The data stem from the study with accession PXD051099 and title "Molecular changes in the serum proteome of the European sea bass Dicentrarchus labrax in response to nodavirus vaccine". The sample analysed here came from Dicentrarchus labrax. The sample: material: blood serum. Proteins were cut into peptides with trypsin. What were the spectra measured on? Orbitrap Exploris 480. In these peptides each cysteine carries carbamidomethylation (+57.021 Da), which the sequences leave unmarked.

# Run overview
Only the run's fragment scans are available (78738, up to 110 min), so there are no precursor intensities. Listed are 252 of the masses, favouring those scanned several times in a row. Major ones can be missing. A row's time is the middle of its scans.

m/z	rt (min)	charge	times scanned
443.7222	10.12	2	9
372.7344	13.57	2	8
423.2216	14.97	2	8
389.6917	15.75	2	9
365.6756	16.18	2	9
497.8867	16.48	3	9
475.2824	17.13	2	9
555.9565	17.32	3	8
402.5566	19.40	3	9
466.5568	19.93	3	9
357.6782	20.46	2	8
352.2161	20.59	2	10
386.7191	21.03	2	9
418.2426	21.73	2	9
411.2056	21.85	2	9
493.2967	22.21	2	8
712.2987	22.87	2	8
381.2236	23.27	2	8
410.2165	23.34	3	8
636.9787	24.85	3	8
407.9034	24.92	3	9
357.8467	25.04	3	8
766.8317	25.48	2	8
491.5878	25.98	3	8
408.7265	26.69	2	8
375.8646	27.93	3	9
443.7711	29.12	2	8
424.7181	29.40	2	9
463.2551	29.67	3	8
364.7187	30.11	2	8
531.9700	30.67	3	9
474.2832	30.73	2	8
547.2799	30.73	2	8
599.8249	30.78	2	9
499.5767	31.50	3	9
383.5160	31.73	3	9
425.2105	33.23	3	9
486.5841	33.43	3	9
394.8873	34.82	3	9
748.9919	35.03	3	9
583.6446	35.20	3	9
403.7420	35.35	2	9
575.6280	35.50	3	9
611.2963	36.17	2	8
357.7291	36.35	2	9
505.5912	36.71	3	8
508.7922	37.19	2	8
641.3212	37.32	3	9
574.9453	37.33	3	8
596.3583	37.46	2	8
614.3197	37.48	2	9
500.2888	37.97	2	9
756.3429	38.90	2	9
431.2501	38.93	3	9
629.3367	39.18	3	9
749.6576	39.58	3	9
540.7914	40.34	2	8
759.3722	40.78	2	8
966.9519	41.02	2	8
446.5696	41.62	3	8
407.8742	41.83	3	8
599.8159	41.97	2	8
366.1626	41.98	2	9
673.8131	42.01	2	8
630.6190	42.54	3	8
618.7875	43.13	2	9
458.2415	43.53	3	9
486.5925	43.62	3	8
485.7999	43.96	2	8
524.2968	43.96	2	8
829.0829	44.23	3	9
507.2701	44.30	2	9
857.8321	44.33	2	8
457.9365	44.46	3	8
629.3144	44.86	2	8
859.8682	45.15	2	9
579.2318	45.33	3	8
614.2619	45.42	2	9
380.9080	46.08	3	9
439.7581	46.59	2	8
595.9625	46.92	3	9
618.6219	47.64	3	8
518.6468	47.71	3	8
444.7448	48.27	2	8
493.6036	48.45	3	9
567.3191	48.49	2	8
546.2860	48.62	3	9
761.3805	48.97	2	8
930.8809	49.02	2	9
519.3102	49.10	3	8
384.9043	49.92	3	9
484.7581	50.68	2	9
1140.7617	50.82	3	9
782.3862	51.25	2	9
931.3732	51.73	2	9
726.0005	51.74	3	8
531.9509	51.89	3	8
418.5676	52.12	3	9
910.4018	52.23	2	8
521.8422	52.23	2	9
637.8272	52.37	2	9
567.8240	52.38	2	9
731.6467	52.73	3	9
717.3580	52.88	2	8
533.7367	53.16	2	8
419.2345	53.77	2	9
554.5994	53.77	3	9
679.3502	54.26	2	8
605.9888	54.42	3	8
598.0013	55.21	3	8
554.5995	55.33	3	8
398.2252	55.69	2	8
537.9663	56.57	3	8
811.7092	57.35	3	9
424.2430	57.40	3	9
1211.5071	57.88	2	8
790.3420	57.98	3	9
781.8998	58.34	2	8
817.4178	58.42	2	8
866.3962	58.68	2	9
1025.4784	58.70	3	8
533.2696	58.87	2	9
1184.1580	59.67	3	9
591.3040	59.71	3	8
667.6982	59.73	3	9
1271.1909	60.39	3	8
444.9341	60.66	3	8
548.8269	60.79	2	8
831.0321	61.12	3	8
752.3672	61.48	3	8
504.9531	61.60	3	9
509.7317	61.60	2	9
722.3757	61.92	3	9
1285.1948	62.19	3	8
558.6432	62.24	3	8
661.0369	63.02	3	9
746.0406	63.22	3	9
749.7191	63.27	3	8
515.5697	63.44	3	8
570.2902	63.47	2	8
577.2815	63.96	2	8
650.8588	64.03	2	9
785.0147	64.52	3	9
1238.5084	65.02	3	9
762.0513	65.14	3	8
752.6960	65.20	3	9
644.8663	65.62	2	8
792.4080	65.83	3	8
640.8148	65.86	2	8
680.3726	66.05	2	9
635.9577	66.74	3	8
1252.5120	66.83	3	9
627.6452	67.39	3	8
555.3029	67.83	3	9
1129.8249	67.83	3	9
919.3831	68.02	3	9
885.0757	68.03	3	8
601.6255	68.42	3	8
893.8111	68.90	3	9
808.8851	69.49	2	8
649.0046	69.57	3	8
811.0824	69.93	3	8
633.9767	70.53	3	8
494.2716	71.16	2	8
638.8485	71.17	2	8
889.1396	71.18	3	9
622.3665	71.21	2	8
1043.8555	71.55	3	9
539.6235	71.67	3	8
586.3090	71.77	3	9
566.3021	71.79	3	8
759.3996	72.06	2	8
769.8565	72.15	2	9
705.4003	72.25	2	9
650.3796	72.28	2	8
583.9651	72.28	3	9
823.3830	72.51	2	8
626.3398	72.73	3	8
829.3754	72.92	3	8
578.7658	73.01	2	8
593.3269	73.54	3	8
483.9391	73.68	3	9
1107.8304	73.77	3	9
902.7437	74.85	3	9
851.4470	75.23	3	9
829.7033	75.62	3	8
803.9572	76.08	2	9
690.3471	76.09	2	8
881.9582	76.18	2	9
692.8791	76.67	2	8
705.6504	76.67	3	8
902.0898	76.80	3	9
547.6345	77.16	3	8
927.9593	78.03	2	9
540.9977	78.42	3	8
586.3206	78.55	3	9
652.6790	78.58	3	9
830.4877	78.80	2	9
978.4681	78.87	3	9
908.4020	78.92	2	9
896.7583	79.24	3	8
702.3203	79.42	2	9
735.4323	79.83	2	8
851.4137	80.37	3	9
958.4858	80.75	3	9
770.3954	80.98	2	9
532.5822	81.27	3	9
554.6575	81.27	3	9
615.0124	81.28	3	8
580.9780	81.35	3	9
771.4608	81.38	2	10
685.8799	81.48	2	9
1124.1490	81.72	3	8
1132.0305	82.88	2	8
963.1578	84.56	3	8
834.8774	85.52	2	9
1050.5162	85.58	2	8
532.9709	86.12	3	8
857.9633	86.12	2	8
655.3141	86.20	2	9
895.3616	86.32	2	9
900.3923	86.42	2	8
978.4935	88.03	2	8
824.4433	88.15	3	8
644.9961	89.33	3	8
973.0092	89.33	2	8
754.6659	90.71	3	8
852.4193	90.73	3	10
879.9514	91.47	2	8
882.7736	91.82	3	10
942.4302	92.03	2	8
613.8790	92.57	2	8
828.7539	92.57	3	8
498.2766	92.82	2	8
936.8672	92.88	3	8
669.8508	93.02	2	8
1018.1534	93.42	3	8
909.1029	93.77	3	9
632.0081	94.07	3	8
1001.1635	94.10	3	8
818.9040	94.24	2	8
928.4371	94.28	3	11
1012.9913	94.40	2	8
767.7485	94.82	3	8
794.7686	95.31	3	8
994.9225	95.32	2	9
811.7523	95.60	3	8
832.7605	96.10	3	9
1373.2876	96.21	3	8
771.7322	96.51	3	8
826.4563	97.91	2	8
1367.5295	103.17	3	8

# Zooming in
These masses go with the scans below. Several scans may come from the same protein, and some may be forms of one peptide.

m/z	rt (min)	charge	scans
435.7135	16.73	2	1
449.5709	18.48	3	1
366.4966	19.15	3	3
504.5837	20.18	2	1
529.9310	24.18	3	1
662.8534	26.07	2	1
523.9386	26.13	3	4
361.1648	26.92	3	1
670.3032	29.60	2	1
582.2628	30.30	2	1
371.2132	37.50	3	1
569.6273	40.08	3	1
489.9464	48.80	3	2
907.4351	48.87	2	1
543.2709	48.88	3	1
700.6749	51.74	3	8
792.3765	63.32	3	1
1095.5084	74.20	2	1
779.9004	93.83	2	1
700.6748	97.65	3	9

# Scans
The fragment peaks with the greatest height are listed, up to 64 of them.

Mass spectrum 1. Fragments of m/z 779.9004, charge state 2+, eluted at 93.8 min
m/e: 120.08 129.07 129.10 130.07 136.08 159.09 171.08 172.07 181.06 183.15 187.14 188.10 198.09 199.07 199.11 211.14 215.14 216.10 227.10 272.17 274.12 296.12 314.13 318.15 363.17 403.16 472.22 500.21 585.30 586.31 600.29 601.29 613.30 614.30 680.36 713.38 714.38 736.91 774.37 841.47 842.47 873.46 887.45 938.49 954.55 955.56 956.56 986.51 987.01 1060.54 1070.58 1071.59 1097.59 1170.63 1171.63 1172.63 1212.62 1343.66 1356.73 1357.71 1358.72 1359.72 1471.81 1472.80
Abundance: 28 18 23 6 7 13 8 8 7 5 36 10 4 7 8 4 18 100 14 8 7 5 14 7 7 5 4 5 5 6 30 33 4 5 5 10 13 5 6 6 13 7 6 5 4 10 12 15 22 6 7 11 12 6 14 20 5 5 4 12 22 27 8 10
Ions assigned: no assignments
Possible identities: no reliable match
Seems to contain ions of: TLMDPIITEYYAK (2+, m/z 779.40): 215.14 [b2]; 774.37 [y6]; 887.45 [y7]; 1097.59 [y9]; 1212.62 [y10]; 1343.66 [y11]

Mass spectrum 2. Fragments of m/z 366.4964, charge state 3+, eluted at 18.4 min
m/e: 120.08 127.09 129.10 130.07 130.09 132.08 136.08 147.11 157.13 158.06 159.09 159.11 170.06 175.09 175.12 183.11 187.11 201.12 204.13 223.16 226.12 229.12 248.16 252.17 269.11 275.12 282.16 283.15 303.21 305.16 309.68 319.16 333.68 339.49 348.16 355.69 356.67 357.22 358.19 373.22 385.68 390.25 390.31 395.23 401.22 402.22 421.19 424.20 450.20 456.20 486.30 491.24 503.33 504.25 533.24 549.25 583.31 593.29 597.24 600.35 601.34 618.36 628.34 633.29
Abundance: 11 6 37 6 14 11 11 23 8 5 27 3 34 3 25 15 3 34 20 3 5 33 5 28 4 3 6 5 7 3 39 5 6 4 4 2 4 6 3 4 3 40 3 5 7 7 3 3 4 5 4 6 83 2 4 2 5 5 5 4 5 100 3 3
Ions assigned: 129.10 [y1-H2O]; 130.09 [y1-NH3]; 147.11 [y1]; 159.09 [imm. W]; 187.11 [y2-NH3]; 204.13 [y2]; 319.16 [y3]; 424.20 [y8-CH4SO^2]; 450.20 [y4]; 456.20 [y8^2]; 533.24 [y5-CH4SO]; 597.24 [y5]
Possible identities:
  WADKM(+15.99)MDGK: high
Source protein: Apolipoprotein M (A0A8P4KDX2)

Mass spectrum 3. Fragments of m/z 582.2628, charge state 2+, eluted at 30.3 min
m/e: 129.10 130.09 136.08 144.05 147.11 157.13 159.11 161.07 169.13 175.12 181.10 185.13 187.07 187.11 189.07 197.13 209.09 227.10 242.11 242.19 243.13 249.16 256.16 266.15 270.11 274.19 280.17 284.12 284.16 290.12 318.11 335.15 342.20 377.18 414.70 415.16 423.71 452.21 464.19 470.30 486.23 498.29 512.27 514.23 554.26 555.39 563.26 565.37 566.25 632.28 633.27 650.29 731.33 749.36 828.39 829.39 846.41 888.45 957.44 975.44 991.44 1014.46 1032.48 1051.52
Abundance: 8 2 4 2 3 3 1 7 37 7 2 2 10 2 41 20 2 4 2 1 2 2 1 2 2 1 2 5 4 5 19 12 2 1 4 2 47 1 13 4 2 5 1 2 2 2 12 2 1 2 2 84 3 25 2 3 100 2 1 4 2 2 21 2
Ions assigned: 159.11 [VS-CO internal]; 161.07 [a2]; 169.13 [PV-CO internal]; 175.12 [y1]; 187.07 [GE internal]; 187.11 [VS internal]; 189.07 [b2]; 197.13 [PV internal]; 209.09 [EP-H2O internal]; 227.10 [EP internal]; 266.15 [PVS-H2O internal]; 284.12 [GEP internal]; 284.16 [PVS internal]; 290.12 [a3]; 318.11 [b3]; 335.15 [y2]; 414.70 [y7-H2O^2]; 415.16 [b4]; 423.71 [y7^2]; 464.19 [y3]; 512.27 [PVSVE internal]; 514.23 [b5]; 563.26 [y4]; 632.28 [y5-H2O]; 650.29 [y5]; 749.36 [y6]; 846.41 [y7]; 957.44 [y8-H2O]; 1014.46 [y9-H2O]; 1032.48 [y9]
Possible identities:
  MGEPVSVECR: very high
Source protein: Ig-like domain-containing protein (LOC127354607, A0A8C4IK33)

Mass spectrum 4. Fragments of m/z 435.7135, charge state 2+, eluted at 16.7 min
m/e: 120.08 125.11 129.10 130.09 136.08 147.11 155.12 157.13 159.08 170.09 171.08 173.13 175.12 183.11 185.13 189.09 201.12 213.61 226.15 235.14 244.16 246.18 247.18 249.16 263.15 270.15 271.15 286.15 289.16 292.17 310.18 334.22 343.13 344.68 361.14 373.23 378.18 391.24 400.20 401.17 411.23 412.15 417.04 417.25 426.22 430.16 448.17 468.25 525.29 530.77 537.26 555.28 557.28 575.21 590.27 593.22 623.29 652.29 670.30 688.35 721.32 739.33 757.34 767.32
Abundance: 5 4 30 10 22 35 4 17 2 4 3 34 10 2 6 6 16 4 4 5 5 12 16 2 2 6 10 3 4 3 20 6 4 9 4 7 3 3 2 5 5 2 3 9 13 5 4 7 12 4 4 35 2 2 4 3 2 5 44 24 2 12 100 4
Ions assigned: 129.10 [y1-H2O]; 130.09 [y1-NH3]; 136.08 [imm. Y]; 147.11 [y1]; 159.08 [GT internal]; 173.13 [a2]; 183.11 [b2-H2O]; 201.12 [b2]; 292.17 [y2-H2O]; 310.18 [y2]; 361.14 [DSGT internal]; 411.23 [y3]; 468.25 [y4]; 537.26 [y5-H2O]; 555.28 [y5]; 652.29 [y6-H2O]; 670.30 [y6]; 739.33 [y7-H2O]; 757.34 [y7]
Possible identities:
  LSDSGTYK: very high
Source protein: Ig-like domain-containing protein (LOC127354607, A0A8C4IK33)

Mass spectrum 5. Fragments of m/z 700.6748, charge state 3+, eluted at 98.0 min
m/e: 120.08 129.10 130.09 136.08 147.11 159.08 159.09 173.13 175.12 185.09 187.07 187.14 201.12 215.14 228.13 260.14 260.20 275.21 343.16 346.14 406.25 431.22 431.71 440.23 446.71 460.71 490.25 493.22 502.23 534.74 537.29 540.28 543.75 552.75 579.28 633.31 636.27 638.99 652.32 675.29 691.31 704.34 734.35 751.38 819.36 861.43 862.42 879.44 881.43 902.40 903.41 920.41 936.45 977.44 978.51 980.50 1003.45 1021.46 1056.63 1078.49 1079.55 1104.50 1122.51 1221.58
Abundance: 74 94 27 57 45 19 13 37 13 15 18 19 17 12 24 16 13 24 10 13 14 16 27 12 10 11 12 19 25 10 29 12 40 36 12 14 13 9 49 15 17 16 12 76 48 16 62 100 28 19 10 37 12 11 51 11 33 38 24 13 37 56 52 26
Ions assigned: no assignments
Possible identities: unassigned

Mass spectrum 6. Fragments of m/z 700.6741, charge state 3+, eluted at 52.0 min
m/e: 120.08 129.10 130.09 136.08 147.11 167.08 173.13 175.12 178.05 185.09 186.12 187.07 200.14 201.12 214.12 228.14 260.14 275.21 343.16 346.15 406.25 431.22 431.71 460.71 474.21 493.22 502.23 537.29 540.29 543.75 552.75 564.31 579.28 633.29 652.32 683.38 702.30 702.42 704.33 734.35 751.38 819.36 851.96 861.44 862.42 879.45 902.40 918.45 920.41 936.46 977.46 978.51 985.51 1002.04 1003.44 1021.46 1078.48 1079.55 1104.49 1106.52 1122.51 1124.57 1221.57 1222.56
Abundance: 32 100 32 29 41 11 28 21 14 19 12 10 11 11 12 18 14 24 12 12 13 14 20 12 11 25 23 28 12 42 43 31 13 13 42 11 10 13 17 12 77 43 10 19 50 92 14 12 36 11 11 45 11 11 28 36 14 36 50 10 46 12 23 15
Ions assigned: no assignments
Possible identities: not identified

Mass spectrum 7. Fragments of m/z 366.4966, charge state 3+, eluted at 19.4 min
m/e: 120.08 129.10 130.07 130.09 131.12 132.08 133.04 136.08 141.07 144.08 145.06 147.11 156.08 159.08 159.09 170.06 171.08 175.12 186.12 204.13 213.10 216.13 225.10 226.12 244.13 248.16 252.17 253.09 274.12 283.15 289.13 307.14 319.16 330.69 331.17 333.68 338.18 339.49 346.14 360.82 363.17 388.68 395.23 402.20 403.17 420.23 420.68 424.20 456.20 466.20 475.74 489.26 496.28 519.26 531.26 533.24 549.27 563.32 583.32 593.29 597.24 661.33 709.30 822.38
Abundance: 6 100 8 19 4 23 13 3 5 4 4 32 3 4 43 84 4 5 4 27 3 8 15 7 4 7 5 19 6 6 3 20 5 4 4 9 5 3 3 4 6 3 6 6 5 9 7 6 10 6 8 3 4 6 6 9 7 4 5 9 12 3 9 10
The same precursor as scan 2. A modification may sit on another residue here, which would move the fragments between the two sites. Shared peaks include that scan's y1, y2, y3, y5 and y8^2.
Ions assigned: 129.10 [y1-H2O]; 130.09 [y1-NH3]; 147.11 [y1]; 159.09 [imm. W]; 186.12 [y2-H2O]; 204.13 [y2]; 319.16 [y3]; 331.17 [y6-CH4SO^2]; 360.82 [parent-NH3^3]; 363.17 [y6^2]; 388.68 [y7-CH4SO^2]; 402.20 [y4-CH4SO]; 420.68 [y7^2]; 424.20 [y8-CH4SO^2]; 456.20 [y8^2]; 466.20 [y4]; 533.24 [y5-CH4SO]; 597.24 [y5]; 661.33 [y6-CH4SO]
Possible identities:
  WADKMM(+15.99)DGK: high
Source protein: Apolipoprotein M (A0A8P4KDX2)

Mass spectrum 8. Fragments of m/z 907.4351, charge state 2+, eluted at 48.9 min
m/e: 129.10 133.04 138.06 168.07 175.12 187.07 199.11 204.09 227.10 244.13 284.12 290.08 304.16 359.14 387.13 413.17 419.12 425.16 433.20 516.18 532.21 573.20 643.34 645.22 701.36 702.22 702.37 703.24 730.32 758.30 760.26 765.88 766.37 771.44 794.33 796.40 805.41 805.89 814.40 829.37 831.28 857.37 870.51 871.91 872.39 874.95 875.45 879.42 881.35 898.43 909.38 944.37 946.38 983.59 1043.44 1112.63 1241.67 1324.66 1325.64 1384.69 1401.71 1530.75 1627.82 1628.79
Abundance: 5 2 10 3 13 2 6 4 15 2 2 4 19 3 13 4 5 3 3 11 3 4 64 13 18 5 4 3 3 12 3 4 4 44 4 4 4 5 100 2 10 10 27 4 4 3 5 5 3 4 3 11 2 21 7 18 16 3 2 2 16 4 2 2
Ions assigned: 133.04 [imm. C(cam)]; 175.12 [y1]; 187.07 [b2]; 199.11 [PE-CO internal]; 227.10 [PE internal]; 284.12 [b3]; 290.08 [EC internal]; 304.16 [y2]; 387.13 [PEC internal]; 413.17 [b4]; 419.12 [ECE internal]; 433.20 [y3]; 516.18 [PECE internal]; 532.21 [CEEL internal]; 573.20 [b5]; 643.34 [y5]; 645.22 [PECEE internal]; 701.36 [y11^2]; 758.30 [PECEEL internal]; 765.88 [y12^2]; 771.44 [y6]; 805.41 [y13-H2O^2]; 805.89 [y13-NH3^2]; 814.40 [y13^2]; 831.28 [b7]; 870.51 [y7]; 871.91 [y14^2]; 898.43 [parent-H2O^2]; 944.37 [b8]; 983.59 [y8]; 1043.44 [b9]; 1112.63 [y9]; 1241.67 [y10]; 1384.69 [y11-NH3]; 1401.71 [y11]; 1530.75 [y12]
Possible identities:
  ADPECEELVKPLEER: very high
Source protein: Apolipoprotein M (A0A8P4KDX2)

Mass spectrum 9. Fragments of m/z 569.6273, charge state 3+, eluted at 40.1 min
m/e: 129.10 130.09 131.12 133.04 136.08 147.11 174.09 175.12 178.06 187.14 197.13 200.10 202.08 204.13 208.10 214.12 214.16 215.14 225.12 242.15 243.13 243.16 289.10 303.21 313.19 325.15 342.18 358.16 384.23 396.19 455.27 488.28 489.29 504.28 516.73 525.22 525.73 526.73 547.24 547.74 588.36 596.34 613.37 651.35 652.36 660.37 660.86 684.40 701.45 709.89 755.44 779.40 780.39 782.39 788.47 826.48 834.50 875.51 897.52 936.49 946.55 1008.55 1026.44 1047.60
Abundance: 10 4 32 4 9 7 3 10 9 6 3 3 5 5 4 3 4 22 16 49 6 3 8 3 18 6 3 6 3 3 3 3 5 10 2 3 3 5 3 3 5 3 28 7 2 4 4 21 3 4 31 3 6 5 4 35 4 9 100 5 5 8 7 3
Ions assigned: 133.04 [a1]; 175.12 [y1]; 289.10 [b2]; 303.21 [y2]; 489.29 [y3]; 588.36 [y4]; 651.35 [y13-H2O^2]; 660.37 [y13^2]; 701.45 [y5]; 709.89 [y14^2]; 788.47 [y6]; 875.51 [y7]; 946.55 [y8]; 1047.60 [y9]
Possible identities:
  CQVGSGATASSLVWKR: high
Source protein: Ig-like domain-containing protein (LOC127354607, A0A8C4IK33)
Probably co-isolated: LQAAAAPLVER (2+, m/z 569.83): 242.15 [b2]; 313.19 [b3]; 384.23 [b4]; 613.37 [y5]; 684.40 [y6]; 755.44 [y7]; 826.48 [y8]

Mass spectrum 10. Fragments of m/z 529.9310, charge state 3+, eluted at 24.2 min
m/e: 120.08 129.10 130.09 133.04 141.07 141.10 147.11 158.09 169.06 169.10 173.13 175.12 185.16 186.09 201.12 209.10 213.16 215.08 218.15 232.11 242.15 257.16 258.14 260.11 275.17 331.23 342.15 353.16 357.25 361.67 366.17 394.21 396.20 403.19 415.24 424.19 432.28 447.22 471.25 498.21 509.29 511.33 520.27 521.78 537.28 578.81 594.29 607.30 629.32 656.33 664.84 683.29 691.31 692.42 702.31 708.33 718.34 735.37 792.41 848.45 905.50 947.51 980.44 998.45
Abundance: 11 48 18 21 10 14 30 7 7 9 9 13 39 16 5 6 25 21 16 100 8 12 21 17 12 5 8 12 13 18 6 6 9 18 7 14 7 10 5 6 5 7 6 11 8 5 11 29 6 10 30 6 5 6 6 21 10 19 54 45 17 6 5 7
Ions assigned: 129.10 [y1-H2O]; 130.09 [y1-NH3]; 133.04 [a1]; 147.11 [y1]; 201.12 [y2-NH3]; 218.15 [y2]; 232.11 [a2]; 258.14 [IGS internal]; 260.11 [b2]; 331.23 [y3]; 342.15 [b6^2]; 353.16 [TNH internal]; 424.19 [ATNH internal]; 432.28 [y4]; 521.78 [y10^2]; 578.81 [y11^2]; 629.32 [y12^2]; 656.33 [y13-NH3^2]; 664.84 [y13^2]; 683.29 [b6]; 792.41 [y8]; 905.50 [y9]
Possible identities:
  CVATNHIGSSETLAK: very high
Source protein: Ig-like domain-containing protein (LOC127354607, A0A8C4IK33)
Probably co-isolated: LVLQSSTQGK (2+, m/z 530.80): 213.16 [b2]; 520.27 [y5]; 607.30 [y6]; 735.37 [y7]; 848.45 [y8]

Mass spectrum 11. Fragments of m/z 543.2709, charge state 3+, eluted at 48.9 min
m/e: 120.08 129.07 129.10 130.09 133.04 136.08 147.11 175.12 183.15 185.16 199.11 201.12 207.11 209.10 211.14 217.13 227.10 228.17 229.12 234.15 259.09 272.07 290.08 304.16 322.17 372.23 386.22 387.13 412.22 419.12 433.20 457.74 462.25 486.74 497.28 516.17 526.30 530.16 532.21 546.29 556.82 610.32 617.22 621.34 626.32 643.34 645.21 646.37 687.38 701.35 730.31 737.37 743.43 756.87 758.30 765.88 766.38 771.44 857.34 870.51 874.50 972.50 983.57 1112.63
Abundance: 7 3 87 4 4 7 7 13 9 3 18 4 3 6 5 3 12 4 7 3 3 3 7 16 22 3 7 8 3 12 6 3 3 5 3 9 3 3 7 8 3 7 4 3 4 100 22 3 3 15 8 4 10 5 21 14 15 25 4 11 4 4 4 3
Against scan 8, this peptide measures about 186.06 Da lighter. Recurring here: scan 8's y2, y3, y5, y6, y7, y9, y11^2 and y12^2. Shifted by that mass: that scan's b4 to 227.10 (b2 here), b5 to 387.13 (b3 here), b8 to 758.30 (b6 here).
Ions assigned: 133.04 [imm. C(cam)]; 175.12 [y1]; 183.15 [PL-CO internal]; 199.11 [a2]; 211.14 [PL internal]; 227.10 [b2]; 228.17 [VK internal]; 259.09 [EE internal]; 272.07 [EC-H2O internal]; 290.08 [EC internal]; 304.16 [y2]; 322.17 [y5^2]; 386.22 [y6^2]; 387.13 [b3]; 419.12 [ECE internal]; 433.20 [y3]; 516.17 [b4]; 532.21 [CEEL internal]; 546.29 [y4]; 556.82 [y9^2]; 621.34 [y10^2]; 626.32 [y5-NH3]; 643.34 [y5]; 701.35 [y11^2]; 730.31 [a6]; 756.87 [y12-H2O^2]; 758.30 [b6]; 765.88 [y12^2]; 766.38 [y12^2 M+1]; 771.44 [y6]; 870.51 [y7]; 1112.63 [y9]
Possible identities:
  PECEELVKPLEER: very high
Source protein: Apolipoprotein M (A0A8P4KDX2)

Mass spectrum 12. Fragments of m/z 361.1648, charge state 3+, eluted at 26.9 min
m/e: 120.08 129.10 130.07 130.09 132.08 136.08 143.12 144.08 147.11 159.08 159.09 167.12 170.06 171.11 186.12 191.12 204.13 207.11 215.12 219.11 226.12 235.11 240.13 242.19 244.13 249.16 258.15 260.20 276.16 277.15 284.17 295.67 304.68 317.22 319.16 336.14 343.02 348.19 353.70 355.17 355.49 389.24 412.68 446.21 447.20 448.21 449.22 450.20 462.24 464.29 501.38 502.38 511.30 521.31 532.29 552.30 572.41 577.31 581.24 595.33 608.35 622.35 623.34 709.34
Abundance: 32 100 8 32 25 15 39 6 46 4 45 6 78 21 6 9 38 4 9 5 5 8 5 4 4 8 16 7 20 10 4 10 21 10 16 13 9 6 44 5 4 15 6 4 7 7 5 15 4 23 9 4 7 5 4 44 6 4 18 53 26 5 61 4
Relative to scan 2, the neutral mass is about 15.99 Da lighter. The peaks in common include scan 2's y1, y2, y3 and y4. Moved by the same mass, divided by the ion's charge: that scan's y5 to 581.24, y8^2 to 448.21.
Ions assigned: 129.10 [y1-H2O]; 130.09 [y1-NH3]; 147.11 [y1]; 159.09 [imm. W]; 186.12 [y2-H2O]; 204.13 [y2]; 319.16 [y3]; 355.17 [y6^2]; 355.49 [parent-NH3^3]; 412.68 [y7^2]; 446.21 [ADKM internal]; 448.21 [y8^2]; 450.20 [y4]; 581.24 [y5]; 709.34 [y6]
Possible identities:
  WADKMMDGK: very high
Source protein: Apolipoprotein M (A0A8P4KDX2)

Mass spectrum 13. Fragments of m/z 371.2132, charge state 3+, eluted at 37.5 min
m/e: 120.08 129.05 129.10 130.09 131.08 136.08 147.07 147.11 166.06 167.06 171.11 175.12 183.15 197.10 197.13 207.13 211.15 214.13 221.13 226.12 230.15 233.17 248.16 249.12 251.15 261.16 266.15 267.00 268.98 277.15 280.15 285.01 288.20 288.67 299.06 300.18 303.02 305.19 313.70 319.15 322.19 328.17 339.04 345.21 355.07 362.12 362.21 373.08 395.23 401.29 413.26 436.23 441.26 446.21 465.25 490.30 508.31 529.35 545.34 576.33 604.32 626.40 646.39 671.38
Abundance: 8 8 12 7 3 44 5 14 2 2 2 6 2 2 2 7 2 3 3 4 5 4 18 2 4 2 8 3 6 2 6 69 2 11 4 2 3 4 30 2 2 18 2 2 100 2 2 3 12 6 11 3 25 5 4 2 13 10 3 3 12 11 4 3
Ions assigned: 120.08 [imm. F]; 129.10 [y1-H2O]; 130.09 [y1-NH3]; 136.08 [imm. Y]; 147.11 [y1]; 197.10 [b2-NH3]; 214.13 [b2]; 221.13 [b4^2]; 230.15 [y2-H2O]; 248.16 [y2]; 300.18 [a3]; 328.17 [b3]; 362.21 [LFT internal]; 395.23 [y3]; 413.26 [a4]; 441.26 [b4]; 490.30 [y4-H2O]; 508.31 [y4]; 576.33 [a5]; 604.32 [b5]; 671.38 [y5]
Possible identities:
  GRNLYLFTK: very high
Source protein: Apolipoprotein M (A0A8P4KDX2)

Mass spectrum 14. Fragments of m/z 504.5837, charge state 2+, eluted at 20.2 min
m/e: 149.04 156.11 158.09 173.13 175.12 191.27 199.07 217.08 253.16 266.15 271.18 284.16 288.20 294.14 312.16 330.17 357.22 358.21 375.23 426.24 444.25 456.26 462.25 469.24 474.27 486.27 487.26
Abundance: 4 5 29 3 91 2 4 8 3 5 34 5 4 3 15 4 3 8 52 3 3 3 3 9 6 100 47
Ions assigned: no assignments
Possible identities: none found

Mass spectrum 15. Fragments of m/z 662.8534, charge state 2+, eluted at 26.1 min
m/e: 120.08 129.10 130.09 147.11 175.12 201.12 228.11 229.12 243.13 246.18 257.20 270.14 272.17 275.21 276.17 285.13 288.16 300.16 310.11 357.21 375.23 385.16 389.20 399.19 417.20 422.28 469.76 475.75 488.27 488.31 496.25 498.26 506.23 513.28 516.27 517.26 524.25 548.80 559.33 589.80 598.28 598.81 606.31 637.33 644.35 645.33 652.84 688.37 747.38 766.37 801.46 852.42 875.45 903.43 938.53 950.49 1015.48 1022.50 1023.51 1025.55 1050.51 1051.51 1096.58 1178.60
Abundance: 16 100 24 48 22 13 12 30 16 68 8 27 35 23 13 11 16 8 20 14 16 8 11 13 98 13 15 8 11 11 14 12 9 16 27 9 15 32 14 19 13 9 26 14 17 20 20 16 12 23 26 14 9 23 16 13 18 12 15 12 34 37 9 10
Ions assigned: 120.08 [imm. F]; 129.10 [y1-H2O]; 130.09 [y1-NH3]; 147.11 [y1]; 201.12 [a2]; 229.12 [b2]; 257.20 [y2-H2O]; 275.21 [y2]; 300.16 [b3]; 422.28 [y3]; 469.76 [y7^2]; 496.25 [a5]; 506.23 [b5-H2O]; 513.28 [y8^2]; 524.25 [b5]; 548.80 [y9^2]; 559.33 [y4]; 589.80 [b10^2]; 606.31 [y10^2]; 637.33 [b6]; 688.37 [y5]; 766.37 [b7]; 801.46 [y6]; 903.43 [b8]; 938.53 [y7]; 1022.50 [a9]; 1023.51 [a9 M+1]; 1025.55 [y8]; 1050.51 [b9]; 1051.51 [b9 M+1]; 1096.58 [y9]; 1178.60 [b10]
Possible identities:
  LDASHLEHFKK: very high
Source protein: Apolipoprotein M (A0A8P4KDX2)

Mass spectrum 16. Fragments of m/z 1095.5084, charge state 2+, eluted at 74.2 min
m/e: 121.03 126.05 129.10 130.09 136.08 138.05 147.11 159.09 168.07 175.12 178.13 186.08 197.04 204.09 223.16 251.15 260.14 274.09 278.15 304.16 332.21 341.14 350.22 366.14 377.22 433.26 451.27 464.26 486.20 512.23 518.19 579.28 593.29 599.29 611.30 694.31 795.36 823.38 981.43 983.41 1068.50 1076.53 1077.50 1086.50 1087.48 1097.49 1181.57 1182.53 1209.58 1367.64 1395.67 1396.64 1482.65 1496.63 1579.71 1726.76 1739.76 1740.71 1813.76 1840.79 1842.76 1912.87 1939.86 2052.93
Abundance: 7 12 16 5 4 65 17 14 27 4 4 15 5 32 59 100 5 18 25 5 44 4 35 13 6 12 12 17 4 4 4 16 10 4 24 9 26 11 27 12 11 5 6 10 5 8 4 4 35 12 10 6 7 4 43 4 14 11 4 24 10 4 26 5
Ions assigned: 129.10 [y1-H2O]; 130.09 [y1-NH3]; 147.11 [y1]; 159.09 [imm. W]; 223.16 [a2]; 251.15 [b2]; 260.14 [y2-H2O]; 278.15 [y2]; 332.21 [b3-H2O]; 350.22 [b3]; 377.22 [y3]; 433.26 [b4-H2O]; 451.27 [b4]; 464.26 [y4]; 486.20 [PDCL internal]; 518.19 [WTDD internal]; 579.28 [y5]; 593.29 [b5-H2O]; 599.29 [PDCLL internal]; 611.30 [b5]; 694.31 [y6]; 795.36 [y7]; 823.38 [b7]; 981.43 [y8]; 983.41 [b8]; 1077.50 [y9-NH3]; 1086.50 [parent-H2O^2]; 1181.57 [a10]; 1209.58 [b10]; 1367.64 [y11]; 1395.67 [b11]; 1482.65 [y12]; 1579.71 [y13]; 1726.76 [b14]; 1739.76 [y14]; 1840.79 [y15]; 1912.87 [b16]; 1939.86 [y16]; 2052.93 [y17]
Possible identities:
  HLVTCPDCLLWTDDSVMK: very high
Source protein: Apolipoprotein M (A0A8P4KDX2)

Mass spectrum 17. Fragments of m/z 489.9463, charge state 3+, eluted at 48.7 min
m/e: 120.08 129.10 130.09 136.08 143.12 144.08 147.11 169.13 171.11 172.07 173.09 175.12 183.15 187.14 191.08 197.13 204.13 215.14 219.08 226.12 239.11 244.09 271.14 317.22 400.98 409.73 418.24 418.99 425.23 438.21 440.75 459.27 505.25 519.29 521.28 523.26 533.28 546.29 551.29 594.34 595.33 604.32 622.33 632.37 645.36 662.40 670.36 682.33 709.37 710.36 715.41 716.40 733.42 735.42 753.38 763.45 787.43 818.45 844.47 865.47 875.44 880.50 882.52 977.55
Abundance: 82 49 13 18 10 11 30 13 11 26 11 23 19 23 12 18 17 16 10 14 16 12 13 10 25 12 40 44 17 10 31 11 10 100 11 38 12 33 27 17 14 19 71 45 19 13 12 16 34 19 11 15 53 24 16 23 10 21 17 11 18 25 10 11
Ions assigned: 175.12 [y1]; 239.11 [b2]; 409.73 [b9-H2O^2]; 418.24 [y4]; 505.25 [b6-H2O]; 519.29 [y5]; 523.26 [b6]; 594.34 [a7]; 604.32 [b7-H2O]; 622.33 [b7]; 632.37 [y6]; 715.41 [y7-H2O]; 716.40 [y7-NH3]; 733.42 [y7]; 735.42 [b8]; 818.45 [b9-H2O]
Possible identities:
  HTVAGGVLTLTSVGR: very high
Source protein: Ig-like domain-containing protein (LOC127354607, A0A8C4IK33)
Probably co-isolated: AHGATIMAAVGDAVGK (3+, m/z 490.26): 147.11 [y1]; 204.13 [y2]; 438.21 [b5]; 546.29 [y6]; 551.29 [b6]; 645.36 [y7]; 682.33 [b7]; 753.38 [b8]; 787.43 [y9]

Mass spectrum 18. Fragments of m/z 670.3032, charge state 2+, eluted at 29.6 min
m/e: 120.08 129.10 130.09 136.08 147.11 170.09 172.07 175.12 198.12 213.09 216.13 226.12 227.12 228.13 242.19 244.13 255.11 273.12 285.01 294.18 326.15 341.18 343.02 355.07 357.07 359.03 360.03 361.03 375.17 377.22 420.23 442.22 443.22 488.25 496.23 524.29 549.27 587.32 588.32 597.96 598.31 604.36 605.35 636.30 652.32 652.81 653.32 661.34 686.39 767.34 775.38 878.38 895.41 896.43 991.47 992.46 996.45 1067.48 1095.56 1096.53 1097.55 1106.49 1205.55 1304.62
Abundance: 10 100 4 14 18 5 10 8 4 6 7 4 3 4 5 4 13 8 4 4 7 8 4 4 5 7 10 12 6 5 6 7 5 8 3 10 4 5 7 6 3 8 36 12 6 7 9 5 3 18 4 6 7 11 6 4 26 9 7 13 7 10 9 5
Ions assigned: 129.10 [y1-H2O]; 130.09 [y1-NH3]; 147.11 [y1]; 172.07 [b2]; 242.19 [y2-H2O]; 255.11 [b3-H2O]; 273.12 [b3]; 326.15 [b4-H2O]; 375.17 [y6-H2O^2]; 420.23 [y3]; 549.27 [y4]; 636.30 [y5]; 767.34 [y6]; 878.38 [y7-NH3]; 895.41 [y7]; 996.45 [y8]; 1067.48 [y9]
Possible identities:
  GNTATQMSECLK: very high
Source protein: Leukocyte elastase inhibitor (ILEU, E6ZI89)

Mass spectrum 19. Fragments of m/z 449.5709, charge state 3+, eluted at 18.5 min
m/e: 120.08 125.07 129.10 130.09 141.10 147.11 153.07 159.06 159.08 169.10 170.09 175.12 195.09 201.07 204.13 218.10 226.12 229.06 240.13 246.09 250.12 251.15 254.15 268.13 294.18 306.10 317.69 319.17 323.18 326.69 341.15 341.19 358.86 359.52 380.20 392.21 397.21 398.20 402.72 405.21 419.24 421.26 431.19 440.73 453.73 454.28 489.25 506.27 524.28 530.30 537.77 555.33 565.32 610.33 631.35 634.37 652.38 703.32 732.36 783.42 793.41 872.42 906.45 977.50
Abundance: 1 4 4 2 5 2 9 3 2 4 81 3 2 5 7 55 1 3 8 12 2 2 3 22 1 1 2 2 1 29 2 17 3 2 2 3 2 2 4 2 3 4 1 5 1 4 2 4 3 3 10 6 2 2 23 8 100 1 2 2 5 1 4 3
Ions assigned: 129.10 [y1-H2O]; 130.09 [y1-NH3]; 147.11 [y1]; 159.08 [b2]; 204.13 [y2]; 254.15 [b3-H2O]; 319.17 [y3]; 453.73 [y9^2]; 489.25 [y10^2]; 530.30 [y5-H2O]; 537.77 [y11^2]; 631.35 [y6-H2O]; 906.45 [y9]; 977.50 [y10]
Possible identities:
  ASLPAGAETTKDGK isolated at M+1: high
Source protein: Ig-like domain-containing protein (LOC127354607, A0A8C4IK33)

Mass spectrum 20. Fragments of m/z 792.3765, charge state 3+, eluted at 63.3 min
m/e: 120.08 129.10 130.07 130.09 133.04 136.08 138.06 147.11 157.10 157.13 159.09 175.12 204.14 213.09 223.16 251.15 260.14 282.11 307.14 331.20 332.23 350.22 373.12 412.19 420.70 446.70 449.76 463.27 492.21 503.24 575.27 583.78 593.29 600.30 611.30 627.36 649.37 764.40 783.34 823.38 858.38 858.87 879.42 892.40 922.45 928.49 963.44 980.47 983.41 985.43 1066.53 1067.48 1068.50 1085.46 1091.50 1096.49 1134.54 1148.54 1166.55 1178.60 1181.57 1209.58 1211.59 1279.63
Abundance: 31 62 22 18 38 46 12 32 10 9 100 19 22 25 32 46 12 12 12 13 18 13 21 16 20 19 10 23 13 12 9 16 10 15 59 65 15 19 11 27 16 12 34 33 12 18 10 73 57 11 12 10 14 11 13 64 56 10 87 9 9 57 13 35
Against scan 16, the neutral mass is about 185.11 Da heavier. Shared peaks include that scan's b2, b3, b5, b7, b8, b10 and y1. Shifted by that mass: scan 16's y2 to 463.27 (y4 here), y4 to 649.37 (y6 here), y5 to 764.40 (y7 here), y6 to 879.42 (y8 here), y7 to 980.47 (y9 here).
Ions assigned: 129.10 [y1-H2O]; 130.09 [y1-NH3]; 133.04 [imm. C(cam)]; 147.11 [y1]; 159.09 [imm. W]; 204.14 [y2]; 213.09 [PD internal]; 223.16 [a2]; 251.15 [b2]; 260.14 [MK internal]; 332.23 [y3]; 350.22 [b3]; 373.12 [CPD internal]; 412.19 [b7^2]; 463.27 [y4]; 492.21 [b8^2]; 575.27 [y10-NH3^2]; 583.78 [y10^2]; 593.29 [b5-H2O]; 611.30 [b5]; 649.37 [y6]; 764.40 [y7]; 823.38 [b7]; 879.42 [y8]; 963.44 [y9-NH3]; 980.47 [y9]; 983.41 [b8]; 1068.50 [a9]; 1096.49 [b9]; 1148.54 [y10-H2O]; 1166.55 [y10]; 1181.57 [a10]; 1209.58 [b10]; 1279.63 [y11]
Possible identities:
  HLVTCPDCLLWTDDSVMKGK: very high
Source protein: Apolipoprotein M (A0A8P4KDX2)

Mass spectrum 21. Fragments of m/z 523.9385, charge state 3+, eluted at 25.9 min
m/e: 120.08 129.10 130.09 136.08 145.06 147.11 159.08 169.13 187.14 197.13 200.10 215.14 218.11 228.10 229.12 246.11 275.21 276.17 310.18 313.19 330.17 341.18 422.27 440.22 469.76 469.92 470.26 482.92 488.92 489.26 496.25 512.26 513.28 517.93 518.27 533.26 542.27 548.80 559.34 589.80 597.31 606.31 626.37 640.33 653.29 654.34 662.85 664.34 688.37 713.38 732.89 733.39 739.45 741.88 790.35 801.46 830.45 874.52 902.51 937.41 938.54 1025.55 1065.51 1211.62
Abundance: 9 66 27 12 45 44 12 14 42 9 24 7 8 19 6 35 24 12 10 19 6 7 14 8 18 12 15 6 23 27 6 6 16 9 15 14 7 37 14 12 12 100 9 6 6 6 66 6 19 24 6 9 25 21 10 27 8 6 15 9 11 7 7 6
Relative to scan 15, this peptide measures about 245.10 Da heavier. Shared peaks include that scan's y4, y5, y6, y7^2, y8, y8^2, y9^2 and y10^2.
Ions assigned: 120.08 [imm. F]; 129.10 [y1-H2O]; 130.09 [y1-NH3]; 145.06 [b2]; 147.11 [y1]; 159.08 [GT internal]; 187.14 [TL-CO internal]; 197.13 [TL-H2O internal]; 215.14 [TL internal]; 218.11 [a3]; 228.10 [b3-H2O]; 229.12 [LD internal]; 246.11 [b3]; 275.21 [y2]; 276.17 [FK internal]; 330.17 [TLD internal]; 341.18 [b4-H2O]; 422.27 [y3]; 469.76 [y7^2]; 513.28 [y8^2]; 517.93 [parent-H2O^3]; 518.27 [parent-NH3^3]; 548.80 [y9^2]; 559.34 [y4]; 597.31 [y10-H2O^2]; 606.31 [y10^2]; 654.34 [y11-NH3^2]; 662.85 [y11^2]; 688.37 [y5]; 713.38 [y12^2]; 732.89 [y13-H2O^2]; 733.39 [y13-H2O^2 M+1]; 741.88 [y13^2]; 801.46 [y6]; 1025.55 [y8]; 1211.62 [y10]
Possible identities:
  SGTLDASHLEHFKK: very high
Source protein: Apolipoprotein M (A0A8P4KDX2)

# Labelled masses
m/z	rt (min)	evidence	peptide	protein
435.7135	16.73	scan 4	LSDSGTYK	Ig-like domain-containing protein (A0A8C4IK33)
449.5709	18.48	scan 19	ASLPAGAETTKDGK isolated at M+1	Ig-like domain-containing protein (A0A8C4IK33)
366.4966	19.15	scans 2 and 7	WADKMM(+15.99)DGK	Apolipoprotein M (A0A8P4KDX2)
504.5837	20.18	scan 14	no label	-
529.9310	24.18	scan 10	CVATNHIGSSETLAK	Ig-like domain-containing protein (A0A8C4IK33)
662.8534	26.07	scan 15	LDASHLEHFKK	Apolipoprotein M (A0A8P4KDX2)
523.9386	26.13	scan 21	SGTLDASHLEHFKK	Apolipoprotein M (A0A8P4KDX2)
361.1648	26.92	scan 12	WADKMMDGK	Apolipoprotein M (A0A8P4KDX2)
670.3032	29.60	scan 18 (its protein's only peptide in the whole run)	GNTATQMSECLK	ILEU (rests on one peptide)
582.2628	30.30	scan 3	MGEPVSVECR	Ig-like domain-containing protein (A0A8C4IK33)
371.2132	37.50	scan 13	GRNLYLFTK	Apolipoprotein M (A0A8P4KDX2)
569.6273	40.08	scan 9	CQVGSGATASSLVWKR	Ig-like domain-containing protein (A0A8C4IK33)
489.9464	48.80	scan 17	HTVAGGVLTLTSVGR	Ig-like domain-containing protein (A0A8C4IK33)
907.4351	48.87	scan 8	ADPECEELVKPLEER	Apolipoprotein M (A0A8P4KDX2)
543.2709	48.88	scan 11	PECEELVKPLEER	Apolipoprotein M (A0A8P4KDX2)
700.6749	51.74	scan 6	no label	-
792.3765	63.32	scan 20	HLVTCPDCLLWTDDSVMKGK	Apolipoprotein M (A0A8P4KDX2)
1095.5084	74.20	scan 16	HLVTCPDCLLWTDDSVMK	Apolipoprotein M (A0A8P4KDX2)
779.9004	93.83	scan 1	no label	-
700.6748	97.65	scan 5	no label	-

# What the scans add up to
- Scans 2, 7, 8, 11, 12, 13, 15, 16, 20 and 21: 8 peptides of Apolipoprotein M (A0A8P4KDX2). These scans cover residues 5-19, 65-73, 105-124 and 131-153 of its 184 residues.
- Scans 3, 4, 9, 10, 17 and 19: 6 peptides of Ig-like domain-containing protein (LOC127354607, A0A8C4IK33). These scans cover residues 43-58, 127-136, 250-264, 332-345 and 353-375 of its 380 residues.